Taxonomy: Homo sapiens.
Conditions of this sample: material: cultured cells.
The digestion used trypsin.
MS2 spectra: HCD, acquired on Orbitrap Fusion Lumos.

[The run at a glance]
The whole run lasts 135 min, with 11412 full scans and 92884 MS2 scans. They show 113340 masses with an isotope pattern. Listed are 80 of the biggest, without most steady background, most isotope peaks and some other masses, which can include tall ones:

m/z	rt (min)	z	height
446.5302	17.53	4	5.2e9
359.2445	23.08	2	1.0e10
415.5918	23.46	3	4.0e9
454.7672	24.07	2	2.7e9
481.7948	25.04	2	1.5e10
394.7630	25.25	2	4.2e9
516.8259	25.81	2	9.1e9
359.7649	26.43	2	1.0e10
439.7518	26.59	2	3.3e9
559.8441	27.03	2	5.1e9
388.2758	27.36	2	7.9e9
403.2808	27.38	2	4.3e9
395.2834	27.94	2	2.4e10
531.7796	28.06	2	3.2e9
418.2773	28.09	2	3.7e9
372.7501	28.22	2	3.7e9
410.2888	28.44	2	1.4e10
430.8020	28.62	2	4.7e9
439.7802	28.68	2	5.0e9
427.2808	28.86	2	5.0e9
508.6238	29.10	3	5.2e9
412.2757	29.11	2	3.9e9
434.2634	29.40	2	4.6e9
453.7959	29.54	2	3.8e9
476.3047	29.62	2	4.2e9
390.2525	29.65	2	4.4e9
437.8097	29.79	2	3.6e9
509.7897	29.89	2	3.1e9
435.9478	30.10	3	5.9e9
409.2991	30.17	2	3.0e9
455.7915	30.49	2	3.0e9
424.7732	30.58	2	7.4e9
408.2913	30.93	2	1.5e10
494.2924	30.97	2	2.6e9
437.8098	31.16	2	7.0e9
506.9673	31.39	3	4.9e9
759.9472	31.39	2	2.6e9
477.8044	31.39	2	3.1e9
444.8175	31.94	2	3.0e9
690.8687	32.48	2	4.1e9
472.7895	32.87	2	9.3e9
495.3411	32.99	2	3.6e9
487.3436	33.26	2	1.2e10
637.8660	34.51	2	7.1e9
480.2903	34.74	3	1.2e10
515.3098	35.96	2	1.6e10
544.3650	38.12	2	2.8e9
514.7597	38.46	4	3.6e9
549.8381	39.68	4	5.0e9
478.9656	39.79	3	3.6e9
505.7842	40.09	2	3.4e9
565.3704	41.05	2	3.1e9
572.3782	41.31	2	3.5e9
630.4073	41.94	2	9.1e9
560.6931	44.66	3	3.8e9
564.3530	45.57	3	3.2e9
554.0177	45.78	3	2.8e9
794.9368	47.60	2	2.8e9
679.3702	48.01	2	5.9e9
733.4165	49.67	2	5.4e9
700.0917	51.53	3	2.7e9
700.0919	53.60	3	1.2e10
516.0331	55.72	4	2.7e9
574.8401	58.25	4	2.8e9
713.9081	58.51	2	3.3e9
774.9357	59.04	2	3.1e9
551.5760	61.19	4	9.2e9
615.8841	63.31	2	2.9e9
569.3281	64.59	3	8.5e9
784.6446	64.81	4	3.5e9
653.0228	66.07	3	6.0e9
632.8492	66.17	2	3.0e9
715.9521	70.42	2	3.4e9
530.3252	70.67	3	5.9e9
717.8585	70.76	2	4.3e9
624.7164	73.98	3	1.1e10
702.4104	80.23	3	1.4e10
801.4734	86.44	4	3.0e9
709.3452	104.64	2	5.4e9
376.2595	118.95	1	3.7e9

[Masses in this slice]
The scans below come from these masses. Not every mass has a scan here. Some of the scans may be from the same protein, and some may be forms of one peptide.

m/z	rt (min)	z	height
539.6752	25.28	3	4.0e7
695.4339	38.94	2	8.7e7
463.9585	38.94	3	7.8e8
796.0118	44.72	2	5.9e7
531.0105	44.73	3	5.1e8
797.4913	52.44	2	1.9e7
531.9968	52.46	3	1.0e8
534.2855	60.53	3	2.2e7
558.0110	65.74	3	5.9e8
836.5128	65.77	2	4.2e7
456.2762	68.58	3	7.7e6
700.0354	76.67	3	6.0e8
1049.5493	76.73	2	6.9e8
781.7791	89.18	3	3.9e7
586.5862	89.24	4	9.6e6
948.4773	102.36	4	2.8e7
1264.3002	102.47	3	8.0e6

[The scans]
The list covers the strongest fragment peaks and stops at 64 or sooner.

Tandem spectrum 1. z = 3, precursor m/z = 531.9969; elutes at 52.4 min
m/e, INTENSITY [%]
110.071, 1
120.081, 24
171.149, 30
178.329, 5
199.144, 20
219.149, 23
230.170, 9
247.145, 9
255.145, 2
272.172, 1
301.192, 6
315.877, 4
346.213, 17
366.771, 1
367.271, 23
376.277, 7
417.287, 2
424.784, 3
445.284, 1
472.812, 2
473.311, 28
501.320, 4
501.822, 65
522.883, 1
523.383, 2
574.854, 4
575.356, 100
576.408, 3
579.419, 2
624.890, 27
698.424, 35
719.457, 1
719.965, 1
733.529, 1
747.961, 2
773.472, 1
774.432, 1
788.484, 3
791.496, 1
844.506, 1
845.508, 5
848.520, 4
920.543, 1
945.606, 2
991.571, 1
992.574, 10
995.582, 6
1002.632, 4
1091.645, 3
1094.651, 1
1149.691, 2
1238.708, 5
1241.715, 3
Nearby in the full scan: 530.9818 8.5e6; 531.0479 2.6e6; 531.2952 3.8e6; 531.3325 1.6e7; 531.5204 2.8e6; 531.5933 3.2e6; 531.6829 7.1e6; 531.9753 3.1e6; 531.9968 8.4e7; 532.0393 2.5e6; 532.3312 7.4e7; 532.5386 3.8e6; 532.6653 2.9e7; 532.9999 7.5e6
Candidates, best first: {"VVFVFGPDK(tmt)K(tmt)": "confident, 99%"}
Source protein: Peroxiredoxin-6 (PRDX6, P30041)
Annotation: 575.356 y6++; 501.822 y5++; 698.424 y8++; 171.149 a2; 473.311 y4++; 624.890 y7++; 120.081 imm. F; 367.271 y2++; 219.149 VF-CO internal; 199.144 b2; 346.213 b3; 230.170 whole tag; 247.145 VF internal; 376.277 y1; 1002.632 y5; 424.784 y3++; 945.606 y4; 747.961 y9++; 417.287 a4; 445.284 b4; 733.529 y2

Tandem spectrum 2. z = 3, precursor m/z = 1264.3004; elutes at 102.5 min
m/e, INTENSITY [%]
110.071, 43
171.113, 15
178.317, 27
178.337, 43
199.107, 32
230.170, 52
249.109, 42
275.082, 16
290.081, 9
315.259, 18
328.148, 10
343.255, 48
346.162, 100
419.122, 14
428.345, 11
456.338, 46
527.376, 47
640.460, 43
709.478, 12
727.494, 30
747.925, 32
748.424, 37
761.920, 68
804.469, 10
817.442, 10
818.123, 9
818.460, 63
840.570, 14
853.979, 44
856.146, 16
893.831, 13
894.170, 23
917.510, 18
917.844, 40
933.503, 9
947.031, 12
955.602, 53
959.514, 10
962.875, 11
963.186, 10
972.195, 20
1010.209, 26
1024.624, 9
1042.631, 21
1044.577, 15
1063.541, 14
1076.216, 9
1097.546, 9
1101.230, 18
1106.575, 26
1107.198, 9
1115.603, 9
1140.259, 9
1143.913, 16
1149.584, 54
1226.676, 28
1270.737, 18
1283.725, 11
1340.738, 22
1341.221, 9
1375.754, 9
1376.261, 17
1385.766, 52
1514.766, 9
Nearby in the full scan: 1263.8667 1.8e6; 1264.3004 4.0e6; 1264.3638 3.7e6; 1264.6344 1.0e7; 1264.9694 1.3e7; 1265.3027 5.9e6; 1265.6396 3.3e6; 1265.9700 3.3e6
Candidates, best first: {"(tmt)-LIALSIDSVEDHLAWSK(tmt)DINAYNC(cam)EEPTE": "confident, 99%"}
Source protein: Peroxiredoxin-6 (PRDX6, P30041)
Annotation: 346.162 y3; 761.920 b12++; 818.460 b13++; 955.602 b7; 230.170 whole tag; 1385.766 b11; 343.255 b1; 527.376 b3; 456.338 b2; 853.979 b14++; 640.460 b4; 110.071 imm. H; 249.109 y2; 199.107 PT internal; 727.494 b5; 1226.676 b18++; 1042.631 b8; 1270.737 b10; 315.259 a1; 1376.261 b21++ iso1; 275.082 NC(cam) internal; 171.113 PT-CO internal; 840.570 b6; 419.122 C(cam)EE internal; 709.478 b5-H2O; 947.031 b15++; 428.345 a2; 328.148 y3-H2O; 290.081 C(cam)E internal; 1375.754 b21++; 1024.624 b8-H2O

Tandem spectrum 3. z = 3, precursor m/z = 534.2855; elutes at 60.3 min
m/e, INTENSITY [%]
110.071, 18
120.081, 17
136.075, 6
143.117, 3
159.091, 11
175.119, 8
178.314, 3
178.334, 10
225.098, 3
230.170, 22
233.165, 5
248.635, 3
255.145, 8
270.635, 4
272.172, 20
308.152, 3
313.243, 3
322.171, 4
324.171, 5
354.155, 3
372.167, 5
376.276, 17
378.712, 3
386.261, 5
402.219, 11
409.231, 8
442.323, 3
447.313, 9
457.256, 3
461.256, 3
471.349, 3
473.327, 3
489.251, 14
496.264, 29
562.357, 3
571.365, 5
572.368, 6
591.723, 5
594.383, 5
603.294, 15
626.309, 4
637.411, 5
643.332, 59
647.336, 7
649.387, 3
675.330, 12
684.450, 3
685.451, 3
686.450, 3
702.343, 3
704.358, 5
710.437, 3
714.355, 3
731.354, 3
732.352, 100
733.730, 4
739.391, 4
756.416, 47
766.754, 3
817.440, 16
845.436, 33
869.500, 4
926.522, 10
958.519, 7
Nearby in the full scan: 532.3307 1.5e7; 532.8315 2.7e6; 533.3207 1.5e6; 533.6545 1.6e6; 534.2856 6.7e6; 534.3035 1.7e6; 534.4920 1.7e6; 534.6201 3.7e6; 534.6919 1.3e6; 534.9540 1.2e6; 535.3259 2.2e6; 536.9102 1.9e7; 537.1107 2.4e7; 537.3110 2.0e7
Candidates, best first: {"(tmt)-GDSWGILFSHPR": "confident, 99%"}
Source protein: Peroxiredoxin-6 (PRDX6, P30041)
Annotation: 732.352 b5; 643.332 y5; 756.416 y6; 845.436 b6; 496.264 y4; 230.170 whole tag; 272.172 y2; 110.071 imm. H; 120.081 imm. F; 817.440 a6; 489.251 b3; 675.330 b4; 159.091 imm. W; 402.219 b2; 926.522 y8; 255.145 y2-NH3; 409.231 y3; 175.119 y1; 647.336 a4; 958.519 b7; 704.358 a5; 372.167 FSH internal; 322.171 y5++; 626.309 y5-NH3; 869.500 y7; 739.391 y6-NH3; 225.098 SH internal; 354.155 FSH-H2O internal; 378.712 y6++; 461.256 a3; 248.635 y4++

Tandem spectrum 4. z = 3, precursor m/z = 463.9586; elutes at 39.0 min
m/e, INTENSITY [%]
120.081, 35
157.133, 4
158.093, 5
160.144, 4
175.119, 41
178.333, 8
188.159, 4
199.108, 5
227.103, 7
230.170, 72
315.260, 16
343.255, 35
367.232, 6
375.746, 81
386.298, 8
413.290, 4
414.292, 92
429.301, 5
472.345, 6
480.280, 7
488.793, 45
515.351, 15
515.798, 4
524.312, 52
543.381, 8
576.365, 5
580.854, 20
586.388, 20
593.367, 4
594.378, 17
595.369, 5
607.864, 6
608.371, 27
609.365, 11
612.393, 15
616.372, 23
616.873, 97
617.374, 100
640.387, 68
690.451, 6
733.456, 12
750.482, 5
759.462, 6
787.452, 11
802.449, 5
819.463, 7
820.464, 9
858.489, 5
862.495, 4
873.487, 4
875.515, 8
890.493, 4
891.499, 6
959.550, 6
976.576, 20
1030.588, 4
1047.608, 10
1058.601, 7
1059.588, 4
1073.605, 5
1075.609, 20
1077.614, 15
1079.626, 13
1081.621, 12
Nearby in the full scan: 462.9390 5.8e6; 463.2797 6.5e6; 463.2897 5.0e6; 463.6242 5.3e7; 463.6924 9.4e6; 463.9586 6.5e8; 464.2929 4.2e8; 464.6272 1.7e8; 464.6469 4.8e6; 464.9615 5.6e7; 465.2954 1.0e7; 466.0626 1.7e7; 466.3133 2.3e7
Candidates, best first: {"(tmt)-LAPEFAK(tmt)R": "confident, 99%"}
Source protein: Peroxiredoxin-6 (PRDX6, P30041)
Annotation: 414.292 b2; 375.746 y4++; 230.170 whole tag; 640.387 b4; 524.312 y7++; 488.793 y6++; 175.119 y1; 120.081 imm. F; 343.255 b1; 608.371 b7++; 586.388 y3-NH3; 976.576 y6; 315.260 a1; 612.393 a4; 515.351 y2-NH3; 733.456 y4-NH3; 787.452 b5; 1047.608 y7; 386.298 a2; 227.103 PE internal; 480.280 y6-NH3++; 959.550 y6-NH3; 367.232 y4-NH3++; 759.462 a5; 429.301 AK(tmt) internal; 858.489 b6; 158.093 y1-NH3; 199.108 PE-CO internal; 750.482 y4; 515.798 y7-NH3++; 862.495 y5-NH3; 1030.588 y7-NH3

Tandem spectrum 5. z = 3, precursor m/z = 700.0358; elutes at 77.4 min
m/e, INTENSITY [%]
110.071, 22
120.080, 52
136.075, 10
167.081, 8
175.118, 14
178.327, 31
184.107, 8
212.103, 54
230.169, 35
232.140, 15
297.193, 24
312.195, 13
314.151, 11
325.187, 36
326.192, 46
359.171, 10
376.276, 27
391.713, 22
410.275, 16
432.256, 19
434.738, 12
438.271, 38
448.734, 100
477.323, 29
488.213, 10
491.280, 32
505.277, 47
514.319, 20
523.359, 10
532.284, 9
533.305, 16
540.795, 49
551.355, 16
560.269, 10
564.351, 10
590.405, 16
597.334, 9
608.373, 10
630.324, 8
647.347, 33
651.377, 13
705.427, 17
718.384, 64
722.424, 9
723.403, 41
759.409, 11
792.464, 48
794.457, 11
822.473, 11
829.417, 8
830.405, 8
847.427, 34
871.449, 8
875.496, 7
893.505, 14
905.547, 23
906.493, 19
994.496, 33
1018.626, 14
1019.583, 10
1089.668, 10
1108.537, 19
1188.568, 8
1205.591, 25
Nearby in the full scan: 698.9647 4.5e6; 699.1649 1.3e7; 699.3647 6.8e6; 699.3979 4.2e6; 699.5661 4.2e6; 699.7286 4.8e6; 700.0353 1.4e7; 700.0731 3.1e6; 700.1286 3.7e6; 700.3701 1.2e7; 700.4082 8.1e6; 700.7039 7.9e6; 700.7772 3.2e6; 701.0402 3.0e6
Candidates, best first: {"PGGLLLGDVAPNFEANTTVGR": "confident, 99%"}
Source protein: Peroxiredoxin-6 (PRDX6, P30041)
Annotation: 718.384 y7; 212.103 b3; 120.080 imm. F; 723.403 b8; 438.271 b5; 325.187 b4; 847.427 y8; 647.347 y6; 994.496 y9; 1205.591 y11; 297.193 a4; 1108.537 y10; 432.256 y4; 551.355 b6; 533.305 y5; 410.275 a5; 232.140 y2; 893.505 b10; 175.118 y1; 822.473 b9; 488.213 PNFE internal; 608.373 b7; 359.171 PNF internal; 523.359 a6; 1188.568 y11-NH3; 184.107 a3; 830.405 y8-NH3; 630.324 y6-NH3; 829.417 y8-H2O; 875.496 b10-H2O

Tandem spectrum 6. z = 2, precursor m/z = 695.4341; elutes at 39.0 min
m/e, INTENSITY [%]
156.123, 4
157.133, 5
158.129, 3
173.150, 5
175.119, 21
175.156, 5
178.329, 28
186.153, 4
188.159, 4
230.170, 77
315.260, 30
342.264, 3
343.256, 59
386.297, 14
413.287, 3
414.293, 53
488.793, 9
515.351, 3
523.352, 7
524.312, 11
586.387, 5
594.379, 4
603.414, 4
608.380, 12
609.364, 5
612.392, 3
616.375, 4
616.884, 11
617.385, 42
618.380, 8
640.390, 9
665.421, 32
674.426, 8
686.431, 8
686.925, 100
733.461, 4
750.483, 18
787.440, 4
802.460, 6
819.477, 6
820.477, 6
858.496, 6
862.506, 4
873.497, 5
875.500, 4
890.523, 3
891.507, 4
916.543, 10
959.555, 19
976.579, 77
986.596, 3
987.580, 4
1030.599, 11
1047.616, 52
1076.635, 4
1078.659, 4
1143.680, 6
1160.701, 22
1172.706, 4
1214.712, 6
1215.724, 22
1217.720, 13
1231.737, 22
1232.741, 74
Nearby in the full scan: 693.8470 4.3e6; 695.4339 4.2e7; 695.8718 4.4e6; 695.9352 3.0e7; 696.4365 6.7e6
The same neutral mass as scan 4, in a different charge state and at about the same time. The peaks in common include scan 4's b6, b7++, y1, y4, y6, y6++, y7 and y7++.
Candidates, best first: {"(tmt)-LAPEFAK(tmt)R": "confident, 99%"}
Source protein: Peroxiredoxin-6 (PRDX6, P30041)
Annotation: 686.925 prec-NH3++; 230.170 whole tag; 976.579 y6; 343.256 b1; 414.293 b2; 1047.616 y7; 315.260 a1; 175.119 y1; 959.555 y6-NH3; 750.483 y4; 386.297 a2; 608.380 b7++; 1030.599 y7-NH3; 524.312 y7++; 640.390 b4; 488.793 y6++; 686.431 prec-H2O++; 858.496 b6; 586.387 y3-NH3; 862.506 y5-NH3; 733.461 y4-NH3; 603.414 y3; 515.351 y2-NH3; 612.392 a4

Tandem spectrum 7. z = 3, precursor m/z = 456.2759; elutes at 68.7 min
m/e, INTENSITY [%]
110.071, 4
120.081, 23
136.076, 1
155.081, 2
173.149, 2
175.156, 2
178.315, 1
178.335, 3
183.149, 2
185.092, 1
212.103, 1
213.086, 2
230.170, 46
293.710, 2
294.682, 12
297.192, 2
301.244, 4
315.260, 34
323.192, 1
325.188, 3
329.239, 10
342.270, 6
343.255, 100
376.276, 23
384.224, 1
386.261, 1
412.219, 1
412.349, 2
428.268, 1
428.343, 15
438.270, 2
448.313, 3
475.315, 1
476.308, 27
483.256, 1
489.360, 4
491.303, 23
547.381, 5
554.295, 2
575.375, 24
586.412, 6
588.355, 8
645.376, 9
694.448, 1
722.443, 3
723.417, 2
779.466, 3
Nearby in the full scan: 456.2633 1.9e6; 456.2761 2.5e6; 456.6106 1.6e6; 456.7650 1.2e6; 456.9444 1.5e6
Candidates, best first: {"(tmt)-VFVFGPDK(tmt)": "confident, 99%"}
Source protein: Peroxiredoxin-6 (PRDX6, P30041)
Annotation: 230.170 whole tag; 476.308 b2; 575.375 b3; 491.303 y2; 376.276 y1; 120.081 imm. F; 294.682 y3++; 329.239 b1; 645.376 y4; 588.355 y3; 547.381 a3; 301.244 a1; 722.443 b4; 448.313 a2; 779.466 b5; 155.081 GP internal; 213.086 PD internal; 694.448 a4; 323.192 y4++; 185.092 PD-CO internal

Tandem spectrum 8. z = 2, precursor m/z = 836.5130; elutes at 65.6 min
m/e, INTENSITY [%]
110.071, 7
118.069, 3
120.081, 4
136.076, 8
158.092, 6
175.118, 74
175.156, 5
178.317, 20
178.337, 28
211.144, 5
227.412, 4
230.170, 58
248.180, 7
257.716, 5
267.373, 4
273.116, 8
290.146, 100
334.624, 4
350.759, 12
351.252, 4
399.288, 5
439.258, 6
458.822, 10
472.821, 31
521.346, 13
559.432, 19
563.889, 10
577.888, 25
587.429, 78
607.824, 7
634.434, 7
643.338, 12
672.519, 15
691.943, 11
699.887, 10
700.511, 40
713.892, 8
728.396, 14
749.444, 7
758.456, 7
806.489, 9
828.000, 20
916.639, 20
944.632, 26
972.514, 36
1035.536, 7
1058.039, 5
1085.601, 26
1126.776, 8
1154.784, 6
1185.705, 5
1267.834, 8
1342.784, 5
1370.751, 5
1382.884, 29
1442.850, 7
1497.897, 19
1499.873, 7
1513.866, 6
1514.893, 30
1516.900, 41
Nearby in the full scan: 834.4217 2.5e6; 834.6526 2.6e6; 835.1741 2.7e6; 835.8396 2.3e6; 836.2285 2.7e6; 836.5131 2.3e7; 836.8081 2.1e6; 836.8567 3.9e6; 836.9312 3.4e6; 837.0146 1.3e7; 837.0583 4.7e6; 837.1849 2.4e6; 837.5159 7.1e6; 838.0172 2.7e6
Candidates, best first: {"(tmt)-K(tmt)LPFPIIDDR": "confident, 99%"}
Source protein: Peroxiredoxin-6 (PRDX6, P30041)
Annotation: 290.146 y2; 587.429 b1; 175.118 y1; 230.170 whole tag; 700.511 b2; 972.514 y8; 1382.884 b8; 1085.601 y9; 944.632 b4; 577.888 b6++; 828.000 prec-NH3++; 916.639 a4; 1497.897 b9; 559.432 a1; 672.519 a2; 728.396 y6; 521.346 b5++; 691.943 b8++; 273.116 y2-NH3; 1267.834 b7; 1126.776 a6; 634.434 b7++; 439.258 PIID internal; 1154.784 b6; 158.092 y1-NH3; 211.144 LP internal; 120.081 imm. F

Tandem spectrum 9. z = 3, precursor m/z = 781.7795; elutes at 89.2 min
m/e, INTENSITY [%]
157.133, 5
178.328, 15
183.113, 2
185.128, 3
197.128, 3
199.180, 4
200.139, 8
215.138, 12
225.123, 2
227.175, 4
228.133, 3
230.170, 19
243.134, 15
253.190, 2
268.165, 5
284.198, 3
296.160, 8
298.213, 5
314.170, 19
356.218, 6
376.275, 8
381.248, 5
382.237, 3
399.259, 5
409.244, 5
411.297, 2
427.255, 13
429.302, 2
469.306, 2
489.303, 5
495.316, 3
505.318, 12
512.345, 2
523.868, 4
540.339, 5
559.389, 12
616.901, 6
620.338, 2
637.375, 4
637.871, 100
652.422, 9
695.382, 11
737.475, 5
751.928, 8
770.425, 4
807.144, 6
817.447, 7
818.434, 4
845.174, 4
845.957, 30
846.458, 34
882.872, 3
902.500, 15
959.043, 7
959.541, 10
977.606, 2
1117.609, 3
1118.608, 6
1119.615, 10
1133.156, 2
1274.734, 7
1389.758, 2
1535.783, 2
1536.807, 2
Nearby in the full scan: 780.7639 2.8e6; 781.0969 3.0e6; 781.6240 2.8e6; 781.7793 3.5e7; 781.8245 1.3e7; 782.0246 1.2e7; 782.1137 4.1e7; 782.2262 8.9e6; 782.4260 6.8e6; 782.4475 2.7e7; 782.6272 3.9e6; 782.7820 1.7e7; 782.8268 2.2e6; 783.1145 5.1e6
Candidates, best first: {"ELAILLGMLDPAEK(tmt)DEK(tmt)": "confident, 99%"}
Source protein: Peroxiredoxin-6 (PRDX6, P30041)
Annotation: 637.871 y7++; 846.458 y11++ iso1; 845.957 y11++; 314.170 b3; 230.170 whole tag; 243.134 b2; 902.500 y12++; 427.255 b4; 505.318 y2; 215.138 a2; 695.382 y8++; 959.541 y13++ iso1; 751.928 y9++; 296.160 b3-H2O; 376.275 y1; 1274.734 y7; 959.043 y13++; 817.447 y10++; 409.244 b4-H2O; 489.303 y4++; 540.339 b5; 298.213 LAI internal; 399.259 a4; 157.133 LA-CO internal; 199.180 IL-CO internal; 770.425 PAEK(tmt)D internal; 227.175 IL internal; 185.128 LA internal; 284.198 LLG internal; 977.606 y4; 512.345 a5; 225.123 b2-H2O; 1389.758 y8; 411.297 LAIL internal

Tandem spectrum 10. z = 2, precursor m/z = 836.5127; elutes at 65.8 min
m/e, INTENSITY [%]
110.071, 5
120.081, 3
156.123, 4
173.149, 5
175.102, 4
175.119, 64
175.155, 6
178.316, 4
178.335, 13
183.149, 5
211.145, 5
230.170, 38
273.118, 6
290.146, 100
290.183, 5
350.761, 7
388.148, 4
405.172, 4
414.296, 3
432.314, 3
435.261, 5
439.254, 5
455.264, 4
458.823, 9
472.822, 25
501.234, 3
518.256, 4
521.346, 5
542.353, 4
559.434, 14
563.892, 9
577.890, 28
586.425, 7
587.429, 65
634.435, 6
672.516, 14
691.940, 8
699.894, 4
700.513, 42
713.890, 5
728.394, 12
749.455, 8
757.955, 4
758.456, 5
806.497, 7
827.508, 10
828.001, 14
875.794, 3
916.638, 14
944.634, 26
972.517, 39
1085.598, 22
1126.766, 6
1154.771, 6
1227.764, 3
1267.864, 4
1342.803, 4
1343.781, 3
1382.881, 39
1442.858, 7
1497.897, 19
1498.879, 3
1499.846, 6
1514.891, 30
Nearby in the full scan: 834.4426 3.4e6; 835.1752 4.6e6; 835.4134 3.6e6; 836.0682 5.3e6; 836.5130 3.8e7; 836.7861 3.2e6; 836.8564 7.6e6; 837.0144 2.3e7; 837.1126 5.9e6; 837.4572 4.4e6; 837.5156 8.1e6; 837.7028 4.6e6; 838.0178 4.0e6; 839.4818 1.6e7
Same precursor as scan 8 and at about the same time. Shared peaks include that scan's b8, b8++, b9, y1, y2, y6, y8 and y9.
Candidates, best first: {"(tmt)-K(tmt)LPFPIIDDR": "confident, 99%"}
Source protein: Peroxiredoxin-6 (PRDX6, P30041)
Annotation: 290.146 y2; 587.429 b1; 175.119 y1; 700.513 b2; 972.517 y8; 1382.881 b8; 230.170 whole tag; 577.890 b6++; 944.634 b4; 1085.598 y9; 1497.897 b9; 916.638 a4; 672.516 a2; 559.434 a1; 828.001 prec-NH3++; 728.394 y6; 827.508 prec-H2O++; 749.455 b9++; 691.940 b8++; 273.118 y2-NH3; 634.435 b7++; 1154.771 b6; 439.254 PIID internal; 521.346 b5++; 183.149 LP-CO internal; 211.145 LP internal; 518.256 y4; 405.172 y3; 1267.864 b7; 455.264 LPFP internal; 388.148 y3-NH3; 501.234 y4-NH3; 120.081 imm. F

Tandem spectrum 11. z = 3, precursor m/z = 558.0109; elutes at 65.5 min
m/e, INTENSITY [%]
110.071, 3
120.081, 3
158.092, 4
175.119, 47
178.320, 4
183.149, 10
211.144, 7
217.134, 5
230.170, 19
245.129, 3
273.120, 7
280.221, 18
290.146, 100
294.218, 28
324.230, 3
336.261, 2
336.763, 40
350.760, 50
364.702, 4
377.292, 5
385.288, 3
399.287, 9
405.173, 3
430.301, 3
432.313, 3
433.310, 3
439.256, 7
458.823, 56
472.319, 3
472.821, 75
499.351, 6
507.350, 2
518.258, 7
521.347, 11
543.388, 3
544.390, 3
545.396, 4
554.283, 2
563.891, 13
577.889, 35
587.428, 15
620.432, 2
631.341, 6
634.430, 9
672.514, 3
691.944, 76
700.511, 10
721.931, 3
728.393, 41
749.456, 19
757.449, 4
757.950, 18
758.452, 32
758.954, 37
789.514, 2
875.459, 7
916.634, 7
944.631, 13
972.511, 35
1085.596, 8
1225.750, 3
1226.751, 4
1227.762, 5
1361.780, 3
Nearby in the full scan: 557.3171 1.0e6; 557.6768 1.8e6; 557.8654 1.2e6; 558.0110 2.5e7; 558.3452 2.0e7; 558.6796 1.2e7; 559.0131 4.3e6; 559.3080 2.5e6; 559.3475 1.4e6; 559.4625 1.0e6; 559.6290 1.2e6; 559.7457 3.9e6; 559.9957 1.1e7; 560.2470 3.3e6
Same neutral mass as scan 10, in a different charge state and at about the same time. Recurring here: that scan's b9++, y1, y2, y3, y4, y6, y8 and y9.
Candidates, best first: {"(tmt)-K(tmt)LPFPIIDDR": "confident, 99%"}
Source protein: Peroxiredoxin-6 (PRDX6, P30041)
Annotation: 290.146 y2; 691.944 b8++; 472.821 b4++; 350.760 b2++; 175.119 y1; 728.393 y6; 577.889 b6++; 972.511 y8; 294.218 b1++; 230.170 whole tag; 749.456 b9++; 587.428 b1; 944.631 b4; 521.347 b5++; 700.511 b2; 183.149 LP-CO internal; 399.287 b3++; 634.430 b7++; 1085.596 y9; 273.120 y2-NH3; 439.256 PIID internal; 875.459 y7; 518.258 y4; 916.634 a4; 211.144 LP internal; 631.341 y5; 217.134 PF-CO internal; 364.702 y6++; 158.092 y1-NH3; 672.514 a2; 245.129 PF internal; 120.081 imm. F; 405.173 y3; 324.230 PII internal; 554.283 PIIDD internal

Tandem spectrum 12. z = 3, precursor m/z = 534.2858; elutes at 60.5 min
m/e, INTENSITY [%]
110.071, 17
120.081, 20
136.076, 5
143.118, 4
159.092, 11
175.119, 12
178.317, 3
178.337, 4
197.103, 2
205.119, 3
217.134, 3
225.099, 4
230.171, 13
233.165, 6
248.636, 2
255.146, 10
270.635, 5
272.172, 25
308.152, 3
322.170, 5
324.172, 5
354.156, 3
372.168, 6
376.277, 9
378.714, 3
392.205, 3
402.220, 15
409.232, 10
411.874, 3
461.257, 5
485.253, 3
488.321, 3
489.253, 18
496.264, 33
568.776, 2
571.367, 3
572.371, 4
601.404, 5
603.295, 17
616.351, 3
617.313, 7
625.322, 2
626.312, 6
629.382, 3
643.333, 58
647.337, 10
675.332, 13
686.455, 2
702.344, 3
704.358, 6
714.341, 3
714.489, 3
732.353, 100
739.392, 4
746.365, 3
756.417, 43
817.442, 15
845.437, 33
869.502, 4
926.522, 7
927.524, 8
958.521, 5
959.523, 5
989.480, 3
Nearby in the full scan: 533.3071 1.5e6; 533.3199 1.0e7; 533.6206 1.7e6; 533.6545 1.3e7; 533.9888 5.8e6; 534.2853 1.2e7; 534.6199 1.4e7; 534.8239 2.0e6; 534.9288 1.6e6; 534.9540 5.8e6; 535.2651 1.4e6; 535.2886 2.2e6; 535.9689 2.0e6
Same precursor as scan 3 and at about the same time. Shared peaks include that scan's y4, y4++, y5, y5++, y6, y6++, y7 and y8.
Candidates, best first: {"(tmt)-GDSWGILFSHPR": "confident, 99%"}
Source protein: Peroxiredoxin-6 (PRDX6, P30041)
Annotation: 732.353 b5; 643.333 y5; 756.417 y6; 496.264 y4; 845.437 b6; 272.172 y2; 120.081 imm. F; 489.253 b3; 110.071 imm. H; 402.220 b2; 817.442 a6; 675.332 b4; 230.171 whole tag; 175.119 y1; 159.092 imm. W; 255.146 y2-NH3; 409.232 y3; 647.337 a4; 927.524 y8 iso1; 926.522 y8; 704.358 a5; 626.312 y5-NH3; 372.168 FSH internal; 959.523 b7 iso1; 958.521 b7; 461.257 a3; 322.170 y5++; 869.502 y7; 739.392 y6-NH3; 225.099 SH internal; 714.341 b5-H2O; 378.714 y6++; 205.119 y3++; 354.156 FSH-H2O internal; 485.253 LFSH internal; 392.205 y3-NH3; 197.103 SH-CO internal; 625.322 y5-H2O; 248.636 y4++

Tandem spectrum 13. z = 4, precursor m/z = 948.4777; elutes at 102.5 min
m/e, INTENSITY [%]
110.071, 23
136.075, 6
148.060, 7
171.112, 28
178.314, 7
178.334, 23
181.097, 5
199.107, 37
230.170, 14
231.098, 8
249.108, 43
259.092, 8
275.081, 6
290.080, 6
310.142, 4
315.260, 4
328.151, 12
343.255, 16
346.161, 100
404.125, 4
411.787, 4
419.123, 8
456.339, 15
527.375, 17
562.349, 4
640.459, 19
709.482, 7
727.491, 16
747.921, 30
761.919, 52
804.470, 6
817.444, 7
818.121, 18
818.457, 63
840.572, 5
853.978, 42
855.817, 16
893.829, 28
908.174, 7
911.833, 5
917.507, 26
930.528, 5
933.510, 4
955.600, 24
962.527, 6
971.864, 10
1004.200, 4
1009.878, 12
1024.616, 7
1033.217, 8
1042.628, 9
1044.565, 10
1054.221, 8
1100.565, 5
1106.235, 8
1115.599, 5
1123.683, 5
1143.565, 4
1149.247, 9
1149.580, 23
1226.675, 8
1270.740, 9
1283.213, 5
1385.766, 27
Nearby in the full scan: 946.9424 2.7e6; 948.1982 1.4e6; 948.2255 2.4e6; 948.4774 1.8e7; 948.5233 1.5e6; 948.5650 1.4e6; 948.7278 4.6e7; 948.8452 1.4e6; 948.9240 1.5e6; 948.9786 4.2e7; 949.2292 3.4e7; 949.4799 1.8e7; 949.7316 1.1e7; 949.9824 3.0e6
Same neutral mass as scan 2, in a different charge state and at about the same time. Recurring here: scan 2's b10, b11, b12++, b13++, b14++, b18++, y2 and y3.
Candidates, best first: {"(tmt)-LIALSIDSVEDHLAWSK(tmt)DINAYNC(cam)EEPTE": "confident, 99%"}
Source protein: Peroxiredoxin-6 (PRDX6, P30041)
Annotation: 346.161 y3; 818.457 b13++; 761.919 b12++; 249.108 y2; 853.978 b14++; 199.107 PT internal; 171.112 PT-CO internal; 893.829 b20+++; 1385.766 b11; 917.507 b21+++; 955.600 b7; 110.071 imm. H; 1149.580 b26+++ iso1; 640.459 b4; 818.121 b18+++; 527.375 b3; 727.491 b5; 343.255 b1; 855.817 b19+++; 456.339 b2; 230.170 whole tag; 1009.878 b23+++; 328.151 y3-H2O; 971.864 b22+++; 1149.247 b26+++; 1270.740 b10; 1042.628 b8; 1106.235 b25+++; 419.123 C(cam)EE internal; 1226.675 b18++; 259.092 EE internal; 231.098 y2-H2O; 148.060 y1; 1024.616 b8-H2O; 709.482 b5-H2O; 275.081 NC(cam) internal; 136.075 imm. Y; 290.080 C(cam)E internal; 840.572 b6; 181.097 PT-H2O internal; 1283.213 b19++; 1123.683 b9-H2O; 315.260 a1; 404.125 NC(cam)E internal

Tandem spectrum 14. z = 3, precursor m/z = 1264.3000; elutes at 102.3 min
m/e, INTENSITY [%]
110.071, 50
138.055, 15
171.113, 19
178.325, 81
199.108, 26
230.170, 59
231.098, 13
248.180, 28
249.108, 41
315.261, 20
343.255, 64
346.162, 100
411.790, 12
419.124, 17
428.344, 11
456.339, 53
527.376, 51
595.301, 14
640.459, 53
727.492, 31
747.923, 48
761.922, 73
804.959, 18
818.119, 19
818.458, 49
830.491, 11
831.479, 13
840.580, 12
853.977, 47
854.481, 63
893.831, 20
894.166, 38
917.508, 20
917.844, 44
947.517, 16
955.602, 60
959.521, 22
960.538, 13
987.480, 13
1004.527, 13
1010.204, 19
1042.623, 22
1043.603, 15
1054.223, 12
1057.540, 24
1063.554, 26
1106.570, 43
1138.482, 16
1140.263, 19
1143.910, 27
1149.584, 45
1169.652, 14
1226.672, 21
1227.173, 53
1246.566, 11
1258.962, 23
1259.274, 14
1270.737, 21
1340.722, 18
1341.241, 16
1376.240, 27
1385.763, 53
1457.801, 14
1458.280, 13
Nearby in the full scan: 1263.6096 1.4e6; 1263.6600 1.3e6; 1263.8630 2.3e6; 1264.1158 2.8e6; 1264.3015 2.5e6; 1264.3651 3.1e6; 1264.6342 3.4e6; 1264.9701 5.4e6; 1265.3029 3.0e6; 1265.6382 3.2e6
Same precursor as scan 2 and at about the same time. The peaks in common include that scan's b10, b11, b12++, b13++, b14++, b18++, y2 and y3.
Candidates, best first: {"(tmt)-LIALSIDSVEDHLAWSK(tmt)DINAYNC(cam)EEPTE": "confident, 99%"}
Source protein: Peroxiredoxin-6 (PRDX6, P30041)
Annotation: 346.162 y3; 761.922 b12++; 343.255 b1; 854.481 b14++ iso1; 955.602 b7; 230.170 whole tag; 456.339 b2; 640.459 b4; 1227.173 b18++ iso1; 1385.763 b11; 527.376 b3; 110.071 imm. H; 818.458 b13++; 853.977 b14++; 249.108 y2; 727.492 b5; 199.108 PT internal; 1042.623 b8; 1270.737 b10; 1226.672 b18++; 315.261 a1; 171.113 PT-CO internal; 419.124 C(cam)EE internal; 231.098 y2-H2O; 840.580 b6; 428.344 a2

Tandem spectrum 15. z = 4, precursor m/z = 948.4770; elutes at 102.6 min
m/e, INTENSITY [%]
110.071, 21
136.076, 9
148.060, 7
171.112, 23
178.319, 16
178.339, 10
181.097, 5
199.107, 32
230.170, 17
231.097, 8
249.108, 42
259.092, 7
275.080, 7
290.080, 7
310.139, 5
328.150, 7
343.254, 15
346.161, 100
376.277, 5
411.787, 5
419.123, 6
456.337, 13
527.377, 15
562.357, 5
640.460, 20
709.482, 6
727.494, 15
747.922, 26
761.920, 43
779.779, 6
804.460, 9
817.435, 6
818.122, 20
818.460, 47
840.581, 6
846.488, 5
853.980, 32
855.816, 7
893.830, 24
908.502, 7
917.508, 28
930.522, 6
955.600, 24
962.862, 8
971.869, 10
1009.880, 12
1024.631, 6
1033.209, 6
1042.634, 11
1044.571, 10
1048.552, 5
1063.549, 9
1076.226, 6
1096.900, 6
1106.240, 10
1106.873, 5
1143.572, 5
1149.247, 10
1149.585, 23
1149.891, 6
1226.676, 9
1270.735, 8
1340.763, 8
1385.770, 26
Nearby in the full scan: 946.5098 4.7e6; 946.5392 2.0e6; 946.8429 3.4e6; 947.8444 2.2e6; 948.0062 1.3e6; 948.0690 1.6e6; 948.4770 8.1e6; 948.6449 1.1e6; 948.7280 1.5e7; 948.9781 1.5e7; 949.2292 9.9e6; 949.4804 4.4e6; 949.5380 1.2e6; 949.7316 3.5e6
Same neutral mass as scan 2, at another charge and at about the same time. Recurring here: that scan's b10, b11, b12++, b13++, b14++, b18++, y2 and y3.
Candidates, best first: {"(tmt)-LIALSIDSVEDHLAWSK(tmt)DINAYNC(cam)EEPTE": "confident, 99%"}
Source protein: Peroxiredoxin-6 (PRDX6, P30041)
Annotation: 346.161 y3; 818.460 b13++; 761.920 b12++; 249.108 y2; 853.980 b14++; 199.107 PT internal; 917.508 b21+++; 1385.770 b11; 893.830 b20+++; 955.600 b7; 1149.585 b26+++ iso1; 171.112 PT-CO internal; 110.071 imm. H; 818.122 b18+++; 640.460 b4; 230.170 whole tag; 727.494 b5; 343.254 b1; 527.377 b3; 456.337 b2; 1009.880 b23+++; 1042.634 b8; 971.869 b22+++; 1149.247 b26+++; 1106.240 b25+++; 1226.676 b18++; 136.076 imm. Y; 1270.735 b10; 231.097 y2-H2O; 855.816 b19+++; 259.092 EE internal; 328.150 y3-H2O; 275.080 NC(cam) internal; 290.080 C(cam)E internal; 148.060 y1; 840.581 b6; 1024.631 b8-H2O; 709.482 b5-H2O; 419.123 C(cam)EE internal; 779.779 b17+++; 181.097 PT-H2O internal

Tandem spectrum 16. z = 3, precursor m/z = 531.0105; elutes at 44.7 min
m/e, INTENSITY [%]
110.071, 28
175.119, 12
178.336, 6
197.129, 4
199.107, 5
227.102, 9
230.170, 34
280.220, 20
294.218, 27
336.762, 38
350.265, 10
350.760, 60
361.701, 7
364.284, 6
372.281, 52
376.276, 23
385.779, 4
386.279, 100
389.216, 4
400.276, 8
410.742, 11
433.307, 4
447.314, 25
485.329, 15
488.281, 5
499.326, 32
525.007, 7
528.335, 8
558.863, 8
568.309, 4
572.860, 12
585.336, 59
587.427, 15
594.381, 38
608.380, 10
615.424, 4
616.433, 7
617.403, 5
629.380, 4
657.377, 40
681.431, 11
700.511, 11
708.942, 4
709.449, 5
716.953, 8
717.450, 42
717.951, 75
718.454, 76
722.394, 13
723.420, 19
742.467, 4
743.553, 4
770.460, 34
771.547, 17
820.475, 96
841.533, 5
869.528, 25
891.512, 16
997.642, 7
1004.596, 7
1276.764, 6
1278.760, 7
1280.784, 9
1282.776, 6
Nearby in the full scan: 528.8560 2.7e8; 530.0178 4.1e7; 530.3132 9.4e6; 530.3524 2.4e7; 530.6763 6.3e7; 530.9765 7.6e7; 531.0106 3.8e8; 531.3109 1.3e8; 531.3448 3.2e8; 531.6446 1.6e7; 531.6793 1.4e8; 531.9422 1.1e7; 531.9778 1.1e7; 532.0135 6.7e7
Candidates, best first: {"(tmt)-K(tmt)LAPEFAK(tmt)": "confident, 99%"}
Source protein: Peroxiredoxin-6 (PRDX6, P30041)
Annotation: 386.279 b3++; 820.475 y5; 350.760 b2++; 594.381 y3; 230.170 whole tag; 499.326 b5++; 294.218 b1++; 447.314 y2; 376.276 y1; 723.420 y4; 771.547 b3; 891.512 y6; 587.427 b1; 572.860 b6++; 700.511 b2; 410.742 y5++; 608.380 b7++; 227.102 PE internal; 525.007 prec-H2O+++; 1004.596 y7; 997.642 b5; 199.107 PE-CO internal; 743.553 a3

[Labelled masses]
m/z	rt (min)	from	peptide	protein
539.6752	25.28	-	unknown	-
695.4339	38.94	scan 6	(tmt)-LAPEFAK(tmt)R	PRDX6
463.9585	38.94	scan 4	(tmt)-LAPEFAK(tmt)R	PRDX6
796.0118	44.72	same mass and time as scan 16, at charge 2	(tmt)-K(tmt)LAPEFAK(tmt)	PRDX6
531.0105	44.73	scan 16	(tmt)-K(tmt)LAPEFAK(tmt)	PRDX6
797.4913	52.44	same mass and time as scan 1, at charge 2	VVFVFGPDK(tmt)K(tmt)	PRDX6
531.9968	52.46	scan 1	VVFVFGPDK(tmt)K(tmt)	PRDX6
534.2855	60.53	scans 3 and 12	(tmt)-GDSWGILFSHPR	PRDX6
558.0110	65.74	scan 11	(tmt)-K(tmt)LPFPIIDDR	PRDX6
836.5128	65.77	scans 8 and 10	(tmt)-K(tmt)LPFPIIDDR	PRDX6
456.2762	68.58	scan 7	(tmt)-VFVFGPDK(tmt)	PRDX6
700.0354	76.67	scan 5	PGGLLLGDVAPNFEANTTVGR	PRDX6
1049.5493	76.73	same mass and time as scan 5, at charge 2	PGGLLLGDVAPNFEANTTVGR	PRDX6
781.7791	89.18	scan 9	ELAILLGMLDPAEK(tmt)DEK(tmt)	PRDX6
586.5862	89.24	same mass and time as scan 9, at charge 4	ELAILLGMLDPAEK(tmt)DEK(tmt)	PRDX6
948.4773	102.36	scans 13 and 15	(tmt)-LIALSIDSVEDHLAWSK(tmt)DINAYNC(cam)EEPTE	PRDX6
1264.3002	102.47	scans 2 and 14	(tmt)-LIALSIDSVEDHLAWSK(tmt)DINAYNC(cam)EEPTE	PRDX6

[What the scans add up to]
- Scans 1, 2, 3, 4, 5, 6, 7, 8, 9, 10, 11, 12, 13, 14, 15 and 16: 9 peptides of Peroxiredoxin-6 (PRDX6, P30041). These scans cover residues 2-22, 30-41, 56-64, 68-106, 109-125 and 133-142 of its 224 residues.